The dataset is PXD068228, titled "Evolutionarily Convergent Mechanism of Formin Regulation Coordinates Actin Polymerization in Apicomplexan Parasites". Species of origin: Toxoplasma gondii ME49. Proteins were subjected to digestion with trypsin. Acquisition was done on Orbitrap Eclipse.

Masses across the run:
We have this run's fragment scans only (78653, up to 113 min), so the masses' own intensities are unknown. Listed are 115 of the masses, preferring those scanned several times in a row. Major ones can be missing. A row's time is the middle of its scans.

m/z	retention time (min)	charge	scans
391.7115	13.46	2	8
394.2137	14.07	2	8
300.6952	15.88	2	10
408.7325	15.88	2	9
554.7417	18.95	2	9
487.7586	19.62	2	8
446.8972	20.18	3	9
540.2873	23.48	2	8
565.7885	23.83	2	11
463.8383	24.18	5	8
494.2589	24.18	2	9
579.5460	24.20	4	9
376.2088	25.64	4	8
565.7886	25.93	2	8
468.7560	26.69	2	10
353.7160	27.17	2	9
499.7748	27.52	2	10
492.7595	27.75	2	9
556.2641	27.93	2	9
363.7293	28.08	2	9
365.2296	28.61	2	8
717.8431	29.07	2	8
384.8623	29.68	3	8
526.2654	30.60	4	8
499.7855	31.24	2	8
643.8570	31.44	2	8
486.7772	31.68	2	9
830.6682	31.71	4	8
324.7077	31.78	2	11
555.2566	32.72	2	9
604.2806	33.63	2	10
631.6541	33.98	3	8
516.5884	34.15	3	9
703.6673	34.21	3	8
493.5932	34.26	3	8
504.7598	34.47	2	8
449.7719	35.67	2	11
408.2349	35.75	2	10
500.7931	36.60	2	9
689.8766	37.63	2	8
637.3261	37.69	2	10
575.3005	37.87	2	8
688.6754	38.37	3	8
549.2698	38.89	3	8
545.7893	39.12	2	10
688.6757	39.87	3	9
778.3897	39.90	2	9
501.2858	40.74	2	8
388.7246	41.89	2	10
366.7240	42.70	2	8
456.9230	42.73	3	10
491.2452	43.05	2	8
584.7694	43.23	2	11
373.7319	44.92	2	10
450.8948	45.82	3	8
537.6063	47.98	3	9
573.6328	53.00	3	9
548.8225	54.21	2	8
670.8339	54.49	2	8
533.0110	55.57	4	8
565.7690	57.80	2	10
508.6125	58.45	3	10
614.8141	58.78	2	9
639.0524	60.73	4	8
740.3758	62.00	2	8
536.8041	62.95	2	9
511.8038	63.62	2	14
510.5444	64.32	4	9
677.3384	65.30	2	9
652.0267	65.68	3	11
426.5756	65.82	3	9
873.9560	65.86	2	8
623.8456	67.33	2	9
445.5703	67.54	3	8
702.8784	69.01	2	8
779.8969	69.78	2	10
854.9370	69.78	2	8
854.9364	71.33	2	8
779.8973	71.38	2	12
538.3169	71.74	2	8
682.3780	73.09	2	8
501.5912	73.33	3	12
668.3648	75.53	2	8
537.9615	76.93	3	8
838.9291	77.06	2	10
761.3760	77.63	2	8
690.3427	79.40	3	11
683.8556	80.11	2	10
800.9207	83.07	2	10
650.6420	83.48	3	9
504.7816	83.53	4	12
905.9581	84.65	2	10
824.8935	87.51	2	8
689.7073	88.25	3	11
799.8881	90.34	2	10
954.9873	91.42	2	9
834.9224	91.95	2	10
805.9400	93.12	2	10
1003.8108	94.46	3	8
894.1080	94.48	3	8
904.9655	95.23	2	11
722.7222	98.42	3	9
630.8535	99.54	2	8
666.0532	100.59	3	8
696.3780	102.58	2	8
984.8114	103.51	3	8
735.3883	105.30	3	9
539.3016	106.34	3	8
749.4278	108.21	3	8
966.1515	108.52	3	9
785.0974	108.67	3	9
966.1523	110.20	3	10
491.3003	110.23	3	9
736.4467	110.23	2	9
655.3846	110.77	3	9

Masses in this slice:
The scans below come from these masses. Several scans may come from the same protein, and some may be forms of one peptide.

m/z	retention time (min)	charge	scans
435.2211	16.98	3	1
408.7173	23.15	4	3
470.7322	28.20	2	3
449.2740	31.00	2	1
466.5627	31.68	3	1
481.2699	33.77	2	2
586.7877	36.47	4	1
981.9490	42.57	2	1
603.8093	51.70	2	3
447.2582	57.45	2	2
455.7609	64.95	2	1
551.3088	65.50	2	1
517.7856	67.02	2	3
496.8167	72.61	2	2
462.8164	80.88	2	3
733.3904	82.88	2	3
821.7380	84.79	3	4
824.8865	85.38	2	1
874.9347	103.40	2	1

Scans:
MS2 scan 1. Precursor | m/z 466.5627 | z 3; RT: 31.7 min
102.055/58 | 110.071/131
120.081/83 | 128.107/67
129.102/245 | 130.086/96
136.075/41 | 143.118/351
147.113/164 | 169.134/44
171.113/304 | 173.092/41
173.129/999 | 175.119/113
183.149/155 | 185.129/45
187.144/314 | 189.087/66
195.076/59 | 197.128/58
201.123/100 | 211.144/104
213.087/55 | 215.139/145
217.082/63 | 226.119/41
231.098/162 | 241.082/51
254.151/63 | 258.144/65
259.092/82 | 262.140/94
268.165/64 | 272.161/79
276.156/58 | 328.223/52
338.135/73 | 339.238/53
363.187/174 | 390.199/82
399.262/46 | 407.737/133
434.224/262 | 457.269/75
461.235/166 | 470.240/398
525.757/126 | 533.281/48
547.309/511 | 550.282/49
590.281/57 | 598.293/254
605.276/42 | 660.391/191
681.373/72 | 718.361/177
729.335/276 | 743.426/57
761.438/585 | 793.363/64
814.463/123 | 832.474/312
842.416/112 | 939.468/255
Peptide: SIEEPLMHANEK
How sure: 99%
Source protein: Uncharacterized protein (TGME49_288040, S8G7X8)
Fragment ions: 147.113 y1 | 276.156 y2 | 390.199 y3 | 461.235 y4 | 598.293 y5 | 729.335 y6 | 842.416 y7 | 939.468 y8 | 470.240 y8++ | 201.123 b2 | 129.102 y1-H2O | 130.086 y1-NH3 | 258.144 y2-H2O | 525.757 y9-H2O++ | 590.281 y10-H2O++ | 173.129 a2 | 550.282 int PLMHA | 102.055 E immonium | 110.071 H immonium
Probable second peptide in the scan: VATLLATDK, charge 2, m/z 466.28; its peaks: 171.113 b2 | 262.140 y2 | 272.161 b3 | 363.187 y3 | 434.224 y4 | 547.309 y5 | 660.391 y6 | 761.438 y7 | 832.474 y8

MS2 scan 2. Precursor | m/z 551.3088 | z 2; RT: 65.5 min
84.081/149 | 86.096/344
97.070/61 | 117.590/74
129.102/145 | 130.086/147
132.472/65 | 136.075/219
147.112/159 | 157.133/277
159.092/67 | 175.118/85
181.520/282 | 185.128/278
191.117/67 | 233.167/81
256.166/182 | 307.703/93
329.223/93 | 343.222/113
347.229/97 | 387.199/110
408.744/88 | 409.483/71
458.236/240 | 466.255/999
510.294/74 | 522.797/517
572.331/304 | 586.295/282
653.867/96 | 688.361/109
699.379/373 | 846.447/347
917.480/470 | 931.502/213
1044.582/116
Peptide: ALAFLQAPDR
How sure: 99%
Source protein: Uncharacterized protein (TGME49_288040, S8G7X8)
Fragment ions: 175.118 y1 | 387.199 y3 | 458.236 y4 | 586.295 y5 | 699.379 y6 | 846.447 y7 | 917.480 y8 | 185.128 b2 | 256.166 b3 | 157.133 a2 | 86.096 L/I immonium

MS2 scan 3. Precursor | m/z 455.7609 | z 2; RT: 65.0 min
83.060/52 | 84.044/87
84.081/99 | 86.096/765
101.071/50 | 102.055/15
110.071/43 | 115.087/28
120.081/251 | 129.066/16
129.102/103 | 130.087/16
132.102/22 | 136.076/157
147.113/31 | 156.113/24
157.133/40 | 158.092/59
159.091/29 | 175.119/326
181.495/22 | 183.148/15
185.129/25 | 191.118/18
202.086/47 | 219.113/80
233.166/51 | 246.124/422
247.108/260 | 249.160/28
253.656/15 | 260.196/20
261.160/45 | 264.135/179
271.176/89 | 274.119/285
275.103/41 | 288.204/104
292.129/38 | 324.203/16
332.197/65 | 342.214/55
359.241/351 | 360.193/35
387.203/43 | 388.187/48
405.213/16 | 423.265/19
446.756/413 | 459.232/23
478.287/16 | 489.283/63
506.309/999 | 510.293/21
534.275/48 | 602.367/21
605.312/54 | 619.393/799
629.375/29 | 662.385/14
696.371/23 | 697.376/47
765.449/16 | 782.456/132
Peptide: QYIFALR
How sure: 99%
Source protein: Uncharacterized protein (TGME49_288040, S8G7X8)
Fragment ions: 175.119 y1 | 288.204 y2 | 359.241 y3 | 506.309 y4 | 253.656 y4++ | 619.393 y5 | 782.456 y6 | 292.129 b2 | 405.213 b3 | 158.092 y1-NH3 | 271.176 y2-NH3 | 342.214 y3-NH3 | 489.283 y4-NH3 | 602.367 y5-NH3 | 274.119 b2-H2O | 275.103 b2-NH3 | 387.203 b3-H2O | 388.187 b3-NH3 | 534.275 b4-H2O | 605.312 b5-H2O | 101.071 a1 | 264.135 a2 | 446.756 p-H2O++ | 157.133 int AL-CO | 185.129 int AL | 191.118 int FA-CO | 219.113 int FA | 233.166 int IF-CO | 261.160 int IF | 332.197 int IFA | 84.044 Q-NH3 immonium | 86.096 L/I immonium | 120.081 F immonium | 136.076 Y immonium

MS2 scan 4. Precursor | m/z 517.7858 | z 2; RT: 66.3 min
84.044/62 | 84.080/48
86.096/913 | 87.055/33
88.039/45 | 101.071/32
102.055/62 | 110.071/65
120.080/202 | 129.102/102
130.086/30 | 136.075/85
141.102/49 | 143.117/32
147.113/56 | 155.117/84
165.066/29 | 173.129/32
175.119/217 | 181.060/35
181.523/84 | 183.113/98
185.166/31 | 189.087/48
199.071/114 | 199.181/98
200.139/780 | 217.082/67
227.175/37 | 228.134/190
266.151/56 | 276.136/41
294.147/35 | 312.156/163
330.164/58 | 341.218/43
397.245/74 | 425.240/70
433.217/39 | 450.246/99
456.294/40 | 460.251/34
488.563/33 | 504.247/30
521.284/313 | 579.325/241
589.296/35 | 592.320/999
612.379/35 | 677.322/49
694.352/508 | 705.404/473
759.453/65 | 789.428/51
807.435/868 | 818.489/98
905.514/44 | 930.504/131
Peptide: ESLIAAFQR
How sure: 99%
Source protein: Uncharacterized protein (TGME49_288040, S8G7X8)
Fragment ions: 175.119 y1 | 450.246 y3 | 521.284 y4 | 592.320 y5 | 705.404 y6 | 818.489 y7 | 905.514 y8 | 217.082 b2 | 330.164 b3 | 433.217 y3-NH3 | 199.071 b2-H2O | 312.156 b3-H2O | 425.240 b4-H2O | 102.055 a1 | 189.087 a2 | 199.181 int LI-CO | 227.175 int LI | 276.136 int FQ | 84.044 E-H2O immonium | 86.096 L/I immonium | 101.071 Q immonium | 120.080 F immonium

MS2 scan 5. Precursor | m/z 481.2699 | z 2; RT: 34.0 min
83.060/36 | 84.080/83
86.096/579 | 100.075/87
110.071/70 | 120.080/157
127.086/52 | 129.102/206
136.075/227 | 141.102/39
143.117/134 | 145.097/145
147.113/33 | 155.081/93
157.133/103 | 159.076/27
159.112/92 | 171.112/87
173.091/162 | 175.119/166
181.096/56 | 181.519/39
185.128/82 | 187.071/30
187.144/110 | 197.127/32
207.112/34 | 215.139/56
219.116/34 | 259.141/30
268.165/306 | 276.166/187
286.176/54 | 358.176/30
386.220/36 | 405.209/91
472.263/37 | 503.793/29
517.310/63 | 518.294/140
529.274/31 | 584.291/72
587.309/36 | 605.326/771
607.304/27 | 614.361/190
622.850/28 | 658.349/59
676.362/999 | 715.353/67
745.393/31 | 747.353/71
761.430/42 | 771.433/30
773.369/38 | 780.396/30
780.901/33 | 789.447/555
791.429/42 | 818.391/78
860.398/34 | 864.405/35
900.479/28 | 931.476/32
Peptide: ATLASLETR
How sure: 99%
Source protein: Uncharacterized protein (TGME49_288040, S8G7X8)
Fragment ions: 175.119 y1 | 276.166 y2 | 405.209 y3 | 518.294 y4 | 605.326 y5 | 676.362 y6 | 789.447 y7 | 173.091 b2 | 286.176 b3 | 259.141 y2-NH3 | 587.309 y5-H2O | 658.349 y6-H2O | 771.433 y7-H2O | 386.220 y7-H2O++ | 155.081 b2-H2O | 268.165 b3-H2O | 145.097 a2 | 472.263 p-H2O++ | 157.133 int LA-CO | 159.076 int AS | 185.128 int LA | 187.144 int TL-CO | 197.127 int TL-H2O | 215.139 int TL | 86.096 L/I immonium
Probable second peptide in the scan: VASVM[Oxidation]KPLM[Oxidation]IAYGHQSR, charge 4, m/z 480.75; its peaks: 171.112 b2 | 584.291 y5 | 747.353 y6 | 818.391 y7 | 931.476 y8

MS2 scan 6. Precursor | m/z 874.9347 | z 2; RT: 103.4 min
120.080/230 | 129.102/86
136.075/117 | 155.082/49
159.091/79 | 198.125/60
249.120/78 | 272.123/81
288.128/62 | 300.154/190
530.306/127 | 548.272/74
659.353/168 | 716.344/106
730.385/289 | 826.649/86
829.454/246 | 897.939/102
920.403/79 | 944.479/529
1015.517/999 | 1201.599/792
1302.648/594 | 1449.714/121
Peptide: ADLFTWADVAELNAGR
How sure: 99%
Source protein: Glycerophosphodiester phosphodiesterase family protein (TGME49_263270, S8F860)
Fragment ions: 530.306 y5 | 659.353 y6 | 730.385 y7 | 829.454 y8 | 944.479 y9 | 1015.517 y10 | 1201.599 y11 | 1302.648 y12 | 1449.714 y13 | 300.154 b3 | 548.272 b5 | 716.344 b6-H2O | 120.080 F immonium | 159.091 W immonium

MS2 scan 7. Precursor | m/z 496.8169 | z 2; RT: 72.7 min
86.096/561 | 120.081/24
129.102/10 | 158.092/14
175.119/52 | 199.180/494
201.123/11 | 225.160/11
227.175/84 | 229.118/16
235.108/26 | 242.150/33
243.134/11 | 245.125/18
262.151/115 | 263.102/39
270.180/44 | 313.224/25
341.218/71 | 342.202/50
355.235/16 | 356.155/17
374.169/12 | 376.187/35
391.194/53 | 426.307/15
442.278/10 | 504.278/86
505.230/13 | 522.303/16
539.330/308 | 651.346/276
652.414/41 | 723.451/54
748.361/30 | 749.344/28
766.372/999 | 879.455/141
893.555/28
Peptide: VGLAIPGPLR
How sure: 99%
Source protein: Uncharacterized protein (TGME49_288040, S8G7X8)
Fragment ions: 175.119 y1 | 442.278 y4 | 539.330 y5 | 652.414 y6 | 723.451 y7 | 893.555 y9 | 270.180 b3 | 341.218 b4 | 158.092 y1-NH3 | 522.303 y5-NH3 | 129.102 a2 | 313.224 a4 | 242.150 int GLA | 355.235 int GLAI | 86.096 L/I immonium
Probable second peptide in the scan: LIDFLESR, charge 2, m/z 496.77; its peaks: 227.175 b2 | 262.151 y2 | 342.202 b3 | 391.194 y3 | 504.278 y4 | 651.346 y5 | 766.372 y6 | 879.455 y7

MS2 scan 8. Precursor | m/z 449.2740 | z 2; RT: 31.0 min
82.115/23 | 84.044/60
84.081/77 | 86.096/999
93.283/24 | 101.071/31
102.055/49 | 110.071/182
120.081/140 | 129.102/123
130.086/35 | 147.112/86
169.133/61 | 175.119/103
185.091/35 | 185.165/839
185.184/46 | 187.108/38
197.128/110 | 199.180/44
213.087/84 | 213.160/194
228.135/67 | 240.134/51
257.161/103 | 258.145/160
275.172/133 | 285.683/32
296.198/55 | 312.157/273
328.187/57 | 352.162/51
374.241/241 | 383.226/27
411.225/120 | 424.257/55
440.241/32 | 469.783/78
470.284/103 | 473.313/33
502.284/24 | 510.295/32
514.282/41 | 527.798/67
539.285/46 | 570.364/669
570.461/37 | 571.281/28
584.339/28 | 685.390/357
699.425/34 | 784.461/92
Peptide: LVDPVVQK
How sure: 99%
Source protein: Glycerophosphodiester phosphodiesterase family protein (TGME49_263270, S8F860)
Fragment ions: 147.112 y1 | 275.172 y2 | 374.241 y3 | 473.313 y4 | 570.364 y5 | 285.683 y5++ | 685.390 y6 | 784.461 y7 | 213.160 b2 | 328.187 b3 | 129.102 y1-H2O | 130.086 y1-NH3 | 257.161 y2-H2O | 258.145 y2-NH3 | 185.165 a2 | 169.133 int PV-CO | 185.091 int DP-CO | 197.128 int PV | 213.087 int DP | 228.135 int VQ | 296.198 int PVV | 312.157 int VDP | 411.225 int VDPV | 424.257 int PVVQ | 84.044 Q-NH3 immonium | 84.081 K-NH3 immonium | 86.096 L/I immonium | 101.071 Q immonium

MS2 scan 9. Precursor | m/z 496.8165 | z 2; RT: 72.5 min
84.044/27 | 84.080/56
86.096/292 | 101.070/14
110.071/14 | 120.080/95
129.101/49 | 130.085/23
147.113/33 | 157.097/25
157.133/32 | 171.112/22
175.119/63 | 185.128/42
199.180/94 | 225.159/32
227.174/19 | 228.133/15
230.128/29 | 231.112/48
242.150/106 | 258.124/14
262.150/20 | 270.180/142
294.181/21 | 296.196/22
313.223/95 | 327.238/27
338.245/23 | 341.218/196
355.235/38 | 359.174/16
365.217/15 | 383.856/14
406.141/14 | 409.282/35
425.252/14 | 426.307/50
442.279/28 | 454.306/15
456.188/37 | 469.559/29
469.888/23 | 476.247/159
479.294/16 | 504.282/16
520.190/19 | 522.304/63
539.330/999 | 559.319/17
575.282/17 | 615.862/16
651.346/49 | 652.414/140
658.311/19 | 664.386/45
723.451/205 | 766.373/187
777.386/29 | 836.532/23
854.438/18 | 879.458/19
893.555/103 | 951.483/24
Same precursor as scan 7 and at about the same time. Shared peaks include scan 7's b3, b4, y1, y4, y5, y6, y7 and y9.
Peptide: VGLAIPGPLR
How sure: 99%
Source protein: Uncharacterized protein (TGME49_288040, S8G7X8)
Fragment ions: 175.119 y1 | 442.279 y4 | 539.330 y5 | 652.414 y6 | 723.451 y7 | 836.532 y8 | 893.555 y9 | 157.097 b2 | 270.180 b3 | 341.218 b4 | 454.306 b5 | 425.252 y4-NH3 | 522.304 y5-NH3 | 129.101 a2 | 313.223 a4 | 426.307 a5 | 157.133 int LA-CO | 171.112 int GL | 185.128 int LA | 242.150 int GLA | 355.235 int GLAI | 365.217 int IPGP | 86.096 L/I immonium

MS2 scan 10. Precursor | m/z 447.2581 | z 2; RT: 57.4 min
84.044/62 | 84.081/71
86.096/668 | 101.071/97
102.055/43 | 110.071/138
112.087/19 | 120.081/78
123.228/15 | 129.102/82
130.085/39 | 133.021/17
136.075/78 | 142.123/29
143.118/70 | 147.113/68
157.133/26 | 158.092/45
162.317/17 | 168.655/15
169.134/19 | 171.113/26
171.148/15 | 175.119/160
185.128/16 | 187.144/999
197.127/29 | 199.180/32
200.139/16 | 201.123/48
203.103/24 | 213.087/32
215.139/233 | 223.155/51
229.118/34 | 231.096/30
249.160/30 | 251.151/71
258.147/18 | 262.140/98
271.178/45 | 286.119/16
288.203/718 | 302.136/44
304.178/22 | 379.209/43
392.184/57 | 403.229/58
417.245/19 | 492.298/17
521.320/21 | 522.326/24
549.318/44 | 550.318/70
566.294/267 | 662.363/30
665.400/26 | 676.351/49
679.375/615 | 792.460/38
Peptide: TLIYDLR
How sure: 99%
Source protein: Glycerophosphodiester phosphodiesterase family protein (TGME49_263270, S8F860)
Fragment ions: 175.119 y1 | 288.203 y2 | 403.229 y3 | 566.294 y4 | 679.375 y5 | 792.460 y6 | 215.139 b2 | 158.092 y1-NH3 | 271.178 y2-NH3 | 197.127 b2-H2O | 187.144 a2 | 201.123 int DL-CO | 229.118 int DL | 392.184 int IYD | 86.096 L/I immonium | 112.087 R-NH3 immonium | 136.075 Y immonium

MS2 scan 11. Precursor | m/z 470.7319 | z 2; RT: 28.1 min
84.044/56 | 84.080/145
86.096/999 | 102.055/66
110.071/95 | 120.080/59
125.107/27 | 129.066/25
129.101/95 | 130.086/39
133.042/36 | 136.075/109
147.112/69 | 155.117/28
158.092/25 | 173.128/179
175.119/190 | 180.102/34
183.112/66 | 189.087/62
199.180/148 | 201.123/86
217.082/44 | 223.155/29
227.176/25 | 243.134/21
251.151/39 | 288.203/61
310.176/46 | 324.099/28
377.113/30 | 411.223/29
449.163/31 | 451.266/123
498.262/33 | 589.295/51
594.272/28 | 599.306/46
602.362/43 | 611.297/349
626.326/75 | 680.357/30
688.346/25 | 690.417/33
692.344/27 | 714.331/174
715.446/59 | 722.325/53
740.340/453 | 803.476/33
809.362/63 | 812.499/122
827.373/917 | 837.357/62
Peptide: LSEC[Carbamidomethyl]YIR
How sure: 99%
Source protein: U6 snRNA-associated Sm-like protein LSm4 (LSM4, A0A125YMX1)
Fragment ions: 175.119 y1 | 288.203 y2 | 451.266 y3 | 611.297 y4 | 740.340 y5 | 827.373 y6 | 201.123 b2 | 158.092 y1-NH3 | 594.272 y4-NH3 | 722.325 y5-H2O | 809.362 y6-H2O | 183.112 b2-H2O | 173.128 a2 | 189.087 int SE-CO | 217.082 int SE | 324.099 int C[Carbamidomethyl]Y | 377.113 int SEC[Carbamidomethyl] | 84.044 E-H2O immonium | 86.096 L/I immonium | 102.055 E immonium | 133.042 C(cam) immonium | 136.075 Y immonium

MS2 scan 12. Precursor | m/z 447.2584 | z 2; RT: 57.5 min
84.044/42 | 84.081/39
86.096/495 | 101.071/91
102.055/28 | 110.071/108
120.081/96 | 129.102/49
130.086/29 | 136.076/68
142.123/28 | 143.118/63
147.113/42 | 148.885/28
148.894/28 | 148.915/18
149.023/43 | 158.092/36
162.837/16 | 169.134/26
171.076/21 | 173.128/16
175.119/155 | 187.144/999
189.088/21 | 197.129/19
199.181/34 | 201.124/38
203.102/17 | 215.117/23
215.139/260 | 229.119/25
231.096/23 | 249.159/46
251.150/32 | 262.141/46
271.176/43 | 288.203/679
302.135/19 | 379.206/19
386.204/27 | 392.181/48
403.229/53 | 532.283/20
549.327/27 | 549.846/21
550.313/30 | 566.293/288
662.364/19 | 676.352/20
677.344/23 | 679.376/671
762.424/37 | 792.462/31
The same precursor as scan 10 and at about the same time. Recurring here: that scan's b2, y1, y2, y3, y4, y5 and y6.
Peptide: TLIYDLR
How sure: 99%
Source protein: Glycerophosphodiester phosphodiesterase family protein (TGME49_263270, S8F860)
Fragment ions: 175.119 y1 | 288.203 y2 | 403.229 y3 | 566.293 y4 | 679.376 y5 | 792.462 y6 | 215.139 b2 | 158.092 y1-NH3 | 271.176 y2-NH3 | 386.204 y3-NH3 | 197.129 b2-H2O | 187.144 a2 | 201.124 int DL-CO | 229.119 int DL | 392.181 int IYD | 86.096 L/I immonium | 136.076 Y immonium

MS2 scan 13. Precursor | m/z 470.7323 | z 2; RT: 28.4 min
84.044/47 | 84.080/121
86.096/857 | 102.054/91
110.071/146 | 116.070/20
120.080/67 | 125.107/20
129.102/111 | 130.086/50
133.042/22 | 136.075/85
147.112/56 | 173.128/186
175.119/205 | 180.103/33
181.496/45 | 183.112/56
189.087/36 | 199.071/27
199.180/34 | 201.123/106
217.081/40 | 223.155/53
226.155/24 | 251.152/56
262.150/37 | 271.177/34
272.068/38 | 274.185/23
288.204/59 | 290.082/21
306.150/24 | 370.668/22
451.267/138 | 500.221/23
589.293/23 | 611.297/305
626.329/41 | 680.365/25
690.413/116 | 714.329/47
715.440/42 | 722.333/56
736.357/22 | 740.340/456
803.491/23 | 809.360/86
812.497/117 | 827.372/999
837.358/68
Same precursor as scan 11 and at about the same time. Shared peaks include that scan's b2, y1, y2, y3, y4, y5 and y6.
Peptide: LSEC[Carbamidomethyl]YIR
How sure: 99%
Source protein: U6 snRNA-associated Sm-like protein LSm4 (LSM4, A0A125YMX1)
Fragment ions: 175.119 y1 | 288.204 y2 | 451.267 y3 | 611.297 y4 | 306.150 y4++ | 740.340 y5 | 827.372 y6 | 201.123 b2 | 271.177 y2-NH3 | 722.333 y5-H2O | 809.360 y6-H2O | 183.112 b2-H2O | 173.128 a2 | 189.087 int SE-CO | 199.071 int SE-H2O | 217.081 int SE | 272.068 int EC[Carbamidomethyl]-H2O | 290.082 int EC[Carbamidomethyl] | 84.044 E-H2O immonium | 86.096 L/I immonium | 102.054 E immonium | 133.042 C(cam) immonium | 136.075 Y immonium

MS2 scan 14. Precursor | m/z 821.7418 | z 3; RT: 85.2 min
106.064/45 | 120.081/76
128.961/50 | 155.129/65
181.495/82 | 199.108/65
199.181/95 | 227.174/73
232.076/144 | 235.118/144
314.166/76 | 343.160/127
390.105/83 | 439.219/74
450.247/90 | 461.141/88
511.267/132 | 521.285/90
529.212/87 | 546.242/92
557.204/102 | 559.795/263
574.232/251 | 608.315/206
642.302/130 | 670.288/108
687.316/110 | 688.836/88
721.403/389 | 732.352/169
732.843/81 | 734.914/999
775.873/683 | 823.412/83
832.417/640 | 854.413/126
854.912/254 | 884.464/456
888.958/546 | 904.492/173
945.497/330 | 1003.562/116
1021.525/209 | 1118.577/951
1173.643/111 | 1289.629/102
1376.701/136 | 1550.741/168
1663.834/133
Peptide: AC[Carbamidomethyl]DNLLLLSSSGNPHYLSAGAFR
How sure: 99%
Source protein: Uncharacterized protein (TGME49_288040, S8G7X8)
Fragment ions: 450.247 y4 | 521.285 y5 | 608.315 y6 | 721.403 y7 | 884.464 y8 | 1021.525 y9 | 511.267 y9++ | 1118.577 y10 | 559.795 y10++ | 1289.629 y12 | 688.836 y13++ | 732.352 y14++ | 1550.741 y15 | 775.873 y15++ | 1663.834 y16 | 832.417 y16++ | 888.958 y17++ | 945.497 y18++ | 232.076 b2 | 461.141 b4 | 574.232 b5 | 687.316 b6 | 823.412 y16-H2O++ | 557.204 b5-NH3 | 670.288 b6-NH3 | 199.181 int LL-CO | 227.174 int LL | 235.118 int PH | 343.160 int DNL | 120.081 F immonium

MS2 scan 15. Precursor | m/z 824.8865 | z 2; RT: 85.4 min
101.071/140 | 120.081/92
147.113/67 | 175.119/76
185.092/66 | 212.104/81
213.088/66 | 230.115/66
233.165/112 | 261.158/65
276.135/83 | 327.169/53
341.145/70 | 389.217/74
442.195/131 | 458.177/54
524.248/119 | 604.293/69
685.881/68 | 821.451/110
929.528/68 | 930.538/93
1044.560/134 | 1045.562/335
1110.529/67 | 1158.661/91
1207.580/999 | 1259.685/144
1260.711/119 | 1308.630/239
Peptide: DPQTPC[Carbamidomethyl]EALLSFDR
How sure: 99%
Source protein: Uncharacterized protein (TGME49_288040, S8G7X8)
Fragment ions: 175.119 y1 | 524.248 y4 | 821.451 y7 | 1110.529 y9 | 1207.580 y10 | 604.293 y10++ | 1308.630 y11 | 213.088 b2 | 341.145 b3 | 442.195 b4 | 185.092 a2 | 212.104 int QT-H2O | 230.115 int QT | 327.169 int PQT | 101.071 Q immonium | 120.081 F immonium

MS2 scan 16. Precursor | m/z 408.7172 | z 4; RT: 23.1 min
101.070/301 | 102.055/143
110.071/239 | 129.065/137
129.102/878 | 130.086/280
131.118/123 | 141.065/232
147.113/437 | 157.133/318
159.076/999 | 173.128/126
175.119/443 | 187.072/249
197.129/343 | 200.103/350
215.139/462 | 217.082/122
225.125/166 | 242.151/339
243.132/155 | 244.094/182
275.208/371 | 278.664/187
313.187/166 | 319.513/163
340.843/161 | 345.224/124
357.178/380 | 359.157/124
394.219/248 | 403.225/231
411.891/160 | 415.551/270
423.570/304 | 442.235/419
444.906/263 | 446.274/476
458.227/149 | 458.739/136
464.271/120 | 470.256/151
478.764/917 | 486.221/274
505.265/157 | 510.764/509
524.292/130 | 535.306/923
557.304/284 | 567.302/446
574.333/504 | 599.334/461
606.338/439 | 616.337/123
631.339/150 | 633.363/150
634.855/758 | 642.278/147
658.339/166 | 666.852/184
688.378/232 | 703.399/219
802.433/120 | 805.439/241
Peptide: LQDEVLETAKDDKK
How sure: 99%
Source protein: U6 snRNA-associated Sm-like protein LSm4 (LSM4, A0A125YMX1)
Fragment ions: 147.113 y1 | 275.208 y2 | 505.265 y4 | 633.363 y5 | 805.439 y7 | 403.225 y7++ | 524.292 y9++ | 242.151 b2 | 357.178 b3 | 486.221 b4 | 129.102 y1-H2O | 130.086 y1-NH3 | 616.337 y5-NH3 | 394.219 y7-H2O++ | 458.739 y8-H2O++ | 225.125 b2-NH3 | 458.227 a4 | 101.070 Q immonium | 102.055 E immonium

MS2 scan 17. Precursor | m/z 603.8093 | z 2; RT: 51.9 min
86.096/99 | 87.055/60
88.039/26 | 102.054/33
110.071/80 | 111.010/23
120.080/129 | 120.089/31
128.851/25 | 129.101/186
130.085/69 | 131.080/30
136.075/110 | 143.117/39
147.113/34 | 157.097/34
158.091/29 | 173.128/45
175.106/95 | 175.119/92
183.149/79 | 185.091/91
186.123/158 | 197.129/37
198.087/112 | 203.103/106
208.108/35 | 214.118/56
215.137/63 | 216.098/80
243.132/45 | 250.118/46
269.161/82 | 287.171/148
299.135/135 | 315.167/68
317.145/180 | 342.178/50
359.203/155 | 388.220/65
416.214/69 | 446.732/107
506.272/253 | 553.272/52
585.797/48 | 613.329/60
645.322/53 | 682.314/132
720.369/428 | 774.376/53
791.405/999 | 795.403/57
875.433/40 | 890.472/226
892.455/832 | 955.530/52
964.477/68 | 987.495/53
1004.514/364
Peptide: TTNVADVFPSR
How sure: 99%
Source protein: Glycerophosphodiester phosphodiesterase family protein (TGME49_263270, S8F860)
Fragment ions: 175.119 y1 | 359.203 y3 | 506.272 y4 | 720.369 y6 | 791.405 y7 | 890.472 y8 | 1004.514 y9 | 203.103 b2 | 317.145 b3 | 416.214 b4 | 158.091 y1-NH3 | 342.178 y3-NH3 | 774.376 y7-NH3 | 987.495 y9-NH3 | 185.091 b2-H2O | 299.135 b3-H2O | 175.106 a2 | 388.220 a4 | 186.123 int NV-CO | 214.118 int NV | 87.055 N immonium | 88.039 D immonium | 120.080 F immonium
Probable second peptide in the scan: GTGVPIEFSGSR, charge 2, m/z 603.81; its peaks: 216.098 b3 | 315.167 b4 | 553.272 y5 | 682.314 y6 | 795.403 y7 | 892.455 y8

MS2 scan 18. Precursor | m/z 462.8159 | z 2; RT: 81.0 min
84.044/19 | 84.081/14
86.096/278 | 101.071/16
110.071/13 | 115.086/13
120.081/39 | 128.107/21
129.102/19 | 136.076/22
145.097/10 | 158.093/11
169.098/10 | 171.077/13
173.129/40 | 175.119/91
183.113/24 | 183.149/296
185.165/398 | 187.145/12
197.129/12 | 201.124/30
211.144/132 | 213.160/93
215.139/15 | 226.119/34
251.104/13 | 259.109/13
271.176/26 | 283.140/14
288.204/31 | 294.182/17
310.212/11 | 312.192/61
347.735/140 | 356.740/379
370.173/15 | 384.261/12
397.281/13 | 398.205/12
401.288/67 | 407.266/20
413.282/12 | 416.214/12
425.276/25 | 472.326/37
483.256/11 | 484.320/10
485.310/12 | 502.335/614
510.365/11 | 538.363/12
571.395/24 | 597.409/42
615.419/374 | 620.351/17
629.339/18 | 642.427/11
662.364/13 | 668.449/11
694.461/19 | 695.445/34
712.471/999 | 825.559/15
Peptide: VLPLTLLR
How sure: 99%
Source protein: U6 snRNA-associated Sm-like protein LSm4 (LSM4, A0A125YMX1)
Fragment ions: 175.119 y1 | 288.204 y2 | 401.288 y3 | 502.335 y4 | 615.419 y5 | 712.471 y6 | 356.740 y6++ | 825.559 y7 | 413.282 y7++ | 213.160 b2 | 310.212 b3 | 158.093 y1-NH3 | 271.176 y2-NH3 | 384.261 y3-NH3 | 484.320 y4-H2O | 485.310 y4-NH3 | 597.409 y5-H2O | 694.461 y6-H2O | 695.445 y6-NH3 | 347.735 y6-H2O++ | 185.165 a2 | 183.149 int LP-CO | 187.145 int LT-CO | 197.129 int LT-H2O | 211.144 int LP | 215.139 int LT | 294.182 int PLT-H2O | 312.192 int PLT | 425.276 int LPLT | 538.363 int PLTLL | 86.096 L/I immonium

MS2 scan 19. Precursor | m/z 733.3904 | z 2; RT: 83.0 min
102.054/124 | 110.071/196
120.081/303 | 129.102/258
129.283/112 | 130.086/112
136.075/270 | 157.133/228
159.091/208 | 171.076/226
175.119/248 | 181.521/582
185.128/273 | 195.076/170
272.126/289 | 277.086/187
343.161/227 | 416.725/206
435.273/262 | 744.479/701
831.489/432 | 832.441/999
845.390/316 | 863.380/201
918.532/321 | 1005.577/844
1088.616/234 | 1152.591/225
Peptide: ALEM[Oxidation]SSSPLVFLR
How sure: 99%
Source protein: Uncharacterized protein (TGME49_288040, S8G7X8)
Fragment ions: 175.119 y1 | 435.273 y3 | 744.479 y6 | 918.532 y8 | 1005.577 y9 | 1152.591 y10 | 185.128 b2 | 157.133 a2 | 272.126 int SSP | 102.054 E immonium | 120.081 F immonium

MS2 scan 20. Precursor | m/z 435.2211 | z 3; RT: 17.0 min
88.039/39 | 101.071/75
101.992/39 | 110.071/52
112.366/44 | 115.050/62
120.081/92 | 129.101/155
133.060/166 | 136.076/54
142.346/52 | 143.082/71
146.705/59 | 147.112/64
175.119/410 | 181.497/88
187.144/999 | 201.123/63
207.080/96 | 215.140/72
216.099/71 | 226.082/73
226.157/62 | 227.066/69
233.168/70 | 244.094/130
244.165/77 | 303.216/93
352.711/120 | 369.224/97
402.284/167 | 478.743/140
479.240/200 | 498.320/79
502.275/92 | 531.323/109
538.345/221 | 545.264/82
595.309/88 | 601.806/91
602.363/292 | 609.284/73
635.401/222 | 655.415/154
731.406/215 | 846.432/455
Peptide: TLDQDEAEVKR
How sure: 99%
Source protein: Uncharacterized protein (TGME49_288040, S8G7X8)
Fragment ions: 175.119 y1 | 303.216 y2 | 402.284 y3 | 531.323 y4 | 602.363 y5 | 731.406 y6 | 846.432 y7 | 545.264 y9++ | 601.806 y10++ | 215.140 b2 | 478.743 y8-H2O++ | 479.240 y8-NH3++ | 187.144 a2 | 216.099 int DQ-CO | 244.094 int DQ | 88.039 D immonium | 101.071 Q immonium

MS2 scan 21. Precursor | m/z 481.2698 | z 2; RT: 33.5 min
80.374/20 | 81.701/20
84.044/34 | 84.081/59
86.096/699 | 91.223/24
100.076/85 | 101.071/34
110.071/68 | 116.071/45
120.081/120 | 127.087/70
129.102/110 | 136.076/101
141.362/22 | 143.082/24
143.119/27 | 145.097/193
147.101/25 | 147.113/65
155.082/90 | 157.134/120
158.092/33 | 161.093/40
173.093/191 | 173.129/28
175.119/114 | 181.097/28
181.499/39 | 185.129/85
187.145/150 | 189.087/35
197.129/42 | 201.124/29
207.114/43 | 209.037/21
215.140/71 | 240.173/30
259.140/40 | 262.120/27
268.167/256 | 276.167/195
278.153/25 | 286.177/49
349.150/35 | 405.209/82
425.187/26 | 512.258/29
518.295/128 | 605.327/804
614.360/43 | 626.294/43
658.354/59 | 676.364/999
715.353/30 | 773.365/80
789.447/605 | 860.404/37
Same precursor as scan 5 and at about the same time. Shared peaks include scan 5's b3, y1, y2, y3, y4, y5, y6 and y7.
Peptide: ATLASLETR
How sure: 99%
Source protein: Uncharacterized protein (TGME49_288040, S8G7X8)
Fragment ions: 175.119 y1 | 276.167 y2 | 405.209 y3 | 518.295 y4 | 605.327 y5 | 676.364 y6 | 789.447 y7 | 173.093 b2 | 286.177 b3 | 158.092 y1-NH3 | 259.140 y2-NH3 | 658.354 y6-H2O | 155.082 b2-H2O | 268.167 b3-H2O | 145.097 a2 | 157.134 int LA-CO | 173.129 int SL-CO | 185.129 int LA | 187.145 int TL-CO | 197.129 int TL-H2O | 201.124 int SL | 215.140 int TL | 84.044 E-H2O immonium | 86.096 L/I immonium

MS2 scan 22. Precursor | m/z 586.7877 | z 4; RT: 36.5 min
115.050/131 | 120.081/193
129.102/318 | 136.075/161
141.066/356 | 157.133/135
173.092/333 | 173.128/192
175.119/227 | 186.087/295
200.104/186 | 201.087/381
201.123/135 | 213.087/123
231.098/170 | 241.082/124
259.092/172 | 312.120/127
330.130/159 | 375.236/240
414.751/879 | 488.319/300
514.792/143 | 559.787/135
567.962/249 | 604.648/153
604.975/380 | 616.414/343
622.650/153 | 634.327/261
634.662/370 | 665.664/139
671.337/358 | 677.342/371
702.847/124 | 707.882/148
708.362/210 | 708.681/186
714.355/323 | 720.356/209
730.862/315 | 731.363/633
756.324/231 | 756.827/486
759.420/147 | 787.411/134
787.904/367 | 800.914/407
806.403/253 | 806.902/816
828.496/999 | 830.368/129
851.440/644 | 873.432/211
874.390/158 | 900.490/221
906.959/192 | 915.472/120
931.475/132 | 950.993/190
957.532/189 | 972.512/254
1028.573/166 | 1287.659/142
Peptide: GGAEEAQTGEKEEAEPDKLLSR
How sure: 99%
Source protein: Uncharacterized protein (TGME49_288040, S8G7X8)
Fragment ions: 175.119 y1 | 375.236 y3 | 488.319 y4 | 616.414 y5 | 828.496 y7 | 414.751 y7++ | 957.532 y8 | 1028.573 y9 | 514.792 y9++ | 707.882 y12++ | 800.914 y14++ | 851.440 y15++ | 567.962 y15+++ | 915.472 y16++ | 950.993 y17++ | 634.327 y17+++ | 677.342 y18+++ | 720.356 y19+++ | 115.050 b2 | 186.087 b3 | 906.959 y16-NH3++ | 312.120 int AEE-H2O | 330.130 int AEE | 634.662 y17+++ isotope

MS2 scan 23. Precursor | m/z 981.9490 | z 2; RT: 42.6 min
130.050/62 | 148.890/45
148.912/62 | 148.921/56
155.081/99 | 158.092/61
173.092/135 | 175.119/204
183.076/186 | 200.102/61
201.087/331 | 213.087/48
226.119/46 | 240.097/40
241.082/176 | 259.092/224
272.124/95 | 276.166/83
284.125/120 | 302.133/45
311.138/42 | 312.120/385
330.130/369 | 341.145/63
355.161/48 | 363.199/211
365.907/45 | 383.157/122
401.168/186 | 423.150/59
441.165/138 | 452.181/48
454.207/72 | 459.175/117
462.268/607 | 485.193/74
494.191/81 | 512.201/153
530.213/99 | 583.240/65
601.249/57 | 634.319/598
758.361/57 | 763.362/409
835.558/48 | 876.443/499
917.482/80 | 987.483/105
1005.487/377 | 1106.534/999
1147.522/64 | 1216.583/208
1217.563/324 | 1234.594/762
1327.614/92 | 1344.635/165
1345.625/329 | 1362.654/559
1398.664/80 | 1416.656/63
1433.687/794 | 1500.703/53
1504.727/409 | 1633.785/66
Peptide: EAEEAAQQTELEGDVSTR
How sure: 99%
Source protein: Uncharacterized protein (TGME49_288040, S8G7X8)
Fragment ions: 175.119 y1 | 276.166 y2 | 363.199 y3 | 462.268 y4 | 634.319 y6 | 763.362 y7 | 876.443 y8 | 1005.487 y9 | 1106.534 y10 | 1234.594 y11 | 1362.654 y12 | 1433.687 y13 | 1504.727 y14 | 1633.785 y15 | 201.087 b2 | 330.130 b3 | 459.175 b4 | 530.213 b5 | 601.249 b6 | 158.092 y1-NH3 | 987.483 y9-H2O | 1216.583 y11-H2O | 1217.563 y11-NH3 | 1344.635 y12-H2O | 1345.625 y12-NH3 | 1416.656 y13-NH3 | 183.076 b2-H2O | 312.120 b3-H2O | 441.165 b4-H2O | 512.201 b5-H2O | 583.240 b6-H2O | 173.092 a2 | 302.133 a3 | 200.102 int AQ | 241.082 int EE-H2O | 259.092 int EE | 272.124 int EAA | 401.168 int AEEA

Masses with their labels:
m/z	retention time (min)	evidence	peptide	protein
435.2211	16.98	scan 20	TLDQDEAEVKR	Uncharacterized protein (S8G7X8)
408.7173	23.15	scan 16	LQDEVLETAKDDKK	LSM4
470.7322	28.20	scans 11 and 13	LSEC[Carbamidomethyl]YIR	LSM4
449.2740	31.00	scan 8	LVDPVVQK	Glycerophosphodiester phosphodiesterase family protein (S8F860)
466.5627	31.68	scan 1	SIEEPLMHANEK	Uncharacterized protein (S8G7X8)
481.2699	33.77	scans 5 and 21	ATLASLETR	Uncharacterized protein (S8G7X8)
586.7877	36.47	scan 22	GGAEEAQTGEKEEAEPDKLLSR	Uncharacterized protein (S8G7X8)
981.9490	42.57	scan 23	EAEEAAQQTELEGDVSTR	Uncharacterized protein (S8G7X8)
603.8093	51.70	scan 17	TTNVADVFPSR	Glycerophosphodiester phosphodiesterase family protein (S8F860)
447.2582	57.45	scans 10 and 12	TLIYDLR	Glycerophosphodiester phosphodiesterase family protein (S8F860)
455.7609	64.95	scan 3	QYIFALR	Uncharacterized protein (S8G7X8)
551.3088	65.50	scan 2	ALAFLQAPDR	Uncharacterized protein (S8G7X8)
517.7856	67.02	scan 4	ESLIAAFQR	Uncharacterized protein (S8G7X8)
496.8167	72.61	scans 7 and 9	VGLAIPGPLR	Uncharacterized protein (S8G7X8)
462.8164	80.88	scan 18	VLPLTLLR	LSM4
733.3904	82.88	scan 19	ALEM[Oxidation]SSSPLVFLR	Uncharacterized protein (S8G7X8)
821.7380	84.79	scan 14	AC[Carbamidomethyl]DNLLLLSSSGNPHYLSAGAFR	Uncharacterized protein (S8G7X8)
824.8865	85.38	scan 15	DPQTPC[Carbamidomethyl]EALLSFDR	Uncharacterized protein (S8G7X8)
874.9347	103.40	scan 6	ADLFTWADVAELNAGR	Glycerophosphodiester phosphodiesterase family protein (S8F860)

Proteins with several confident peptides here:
- Scans 1, 2, 3, 4, 5, 7, 9, 14, 15, 19, 20, 21, 22 and 23: 12 peptides of Uncharacterized protein (TGME49_288040, S8G7X8). These scans cover residues 191-204, 238-255, 297-309, 482-490, 524-542, 658-667, 714-747, 833-841, 1056-1077 and 1151-1160 of its 1290 residues.
- Scans 6, 8, 10, 12 and 17: 4 peptides of Glycerophosphodiester phosphodiesterase family protein (TGME49_263270, S8F860). These scans cover residues 609-619, 624-639, 652-659 and 682-688 of its 866 residues.
- Scans 11, 13, 16 and 18: 3 peptides of U6 snRNA-associated Sm-like protein LSm4 (LSM4, A0A125YMX1). These scans cover residues 2-9, 57-63 and 72-85 of its 121 residues.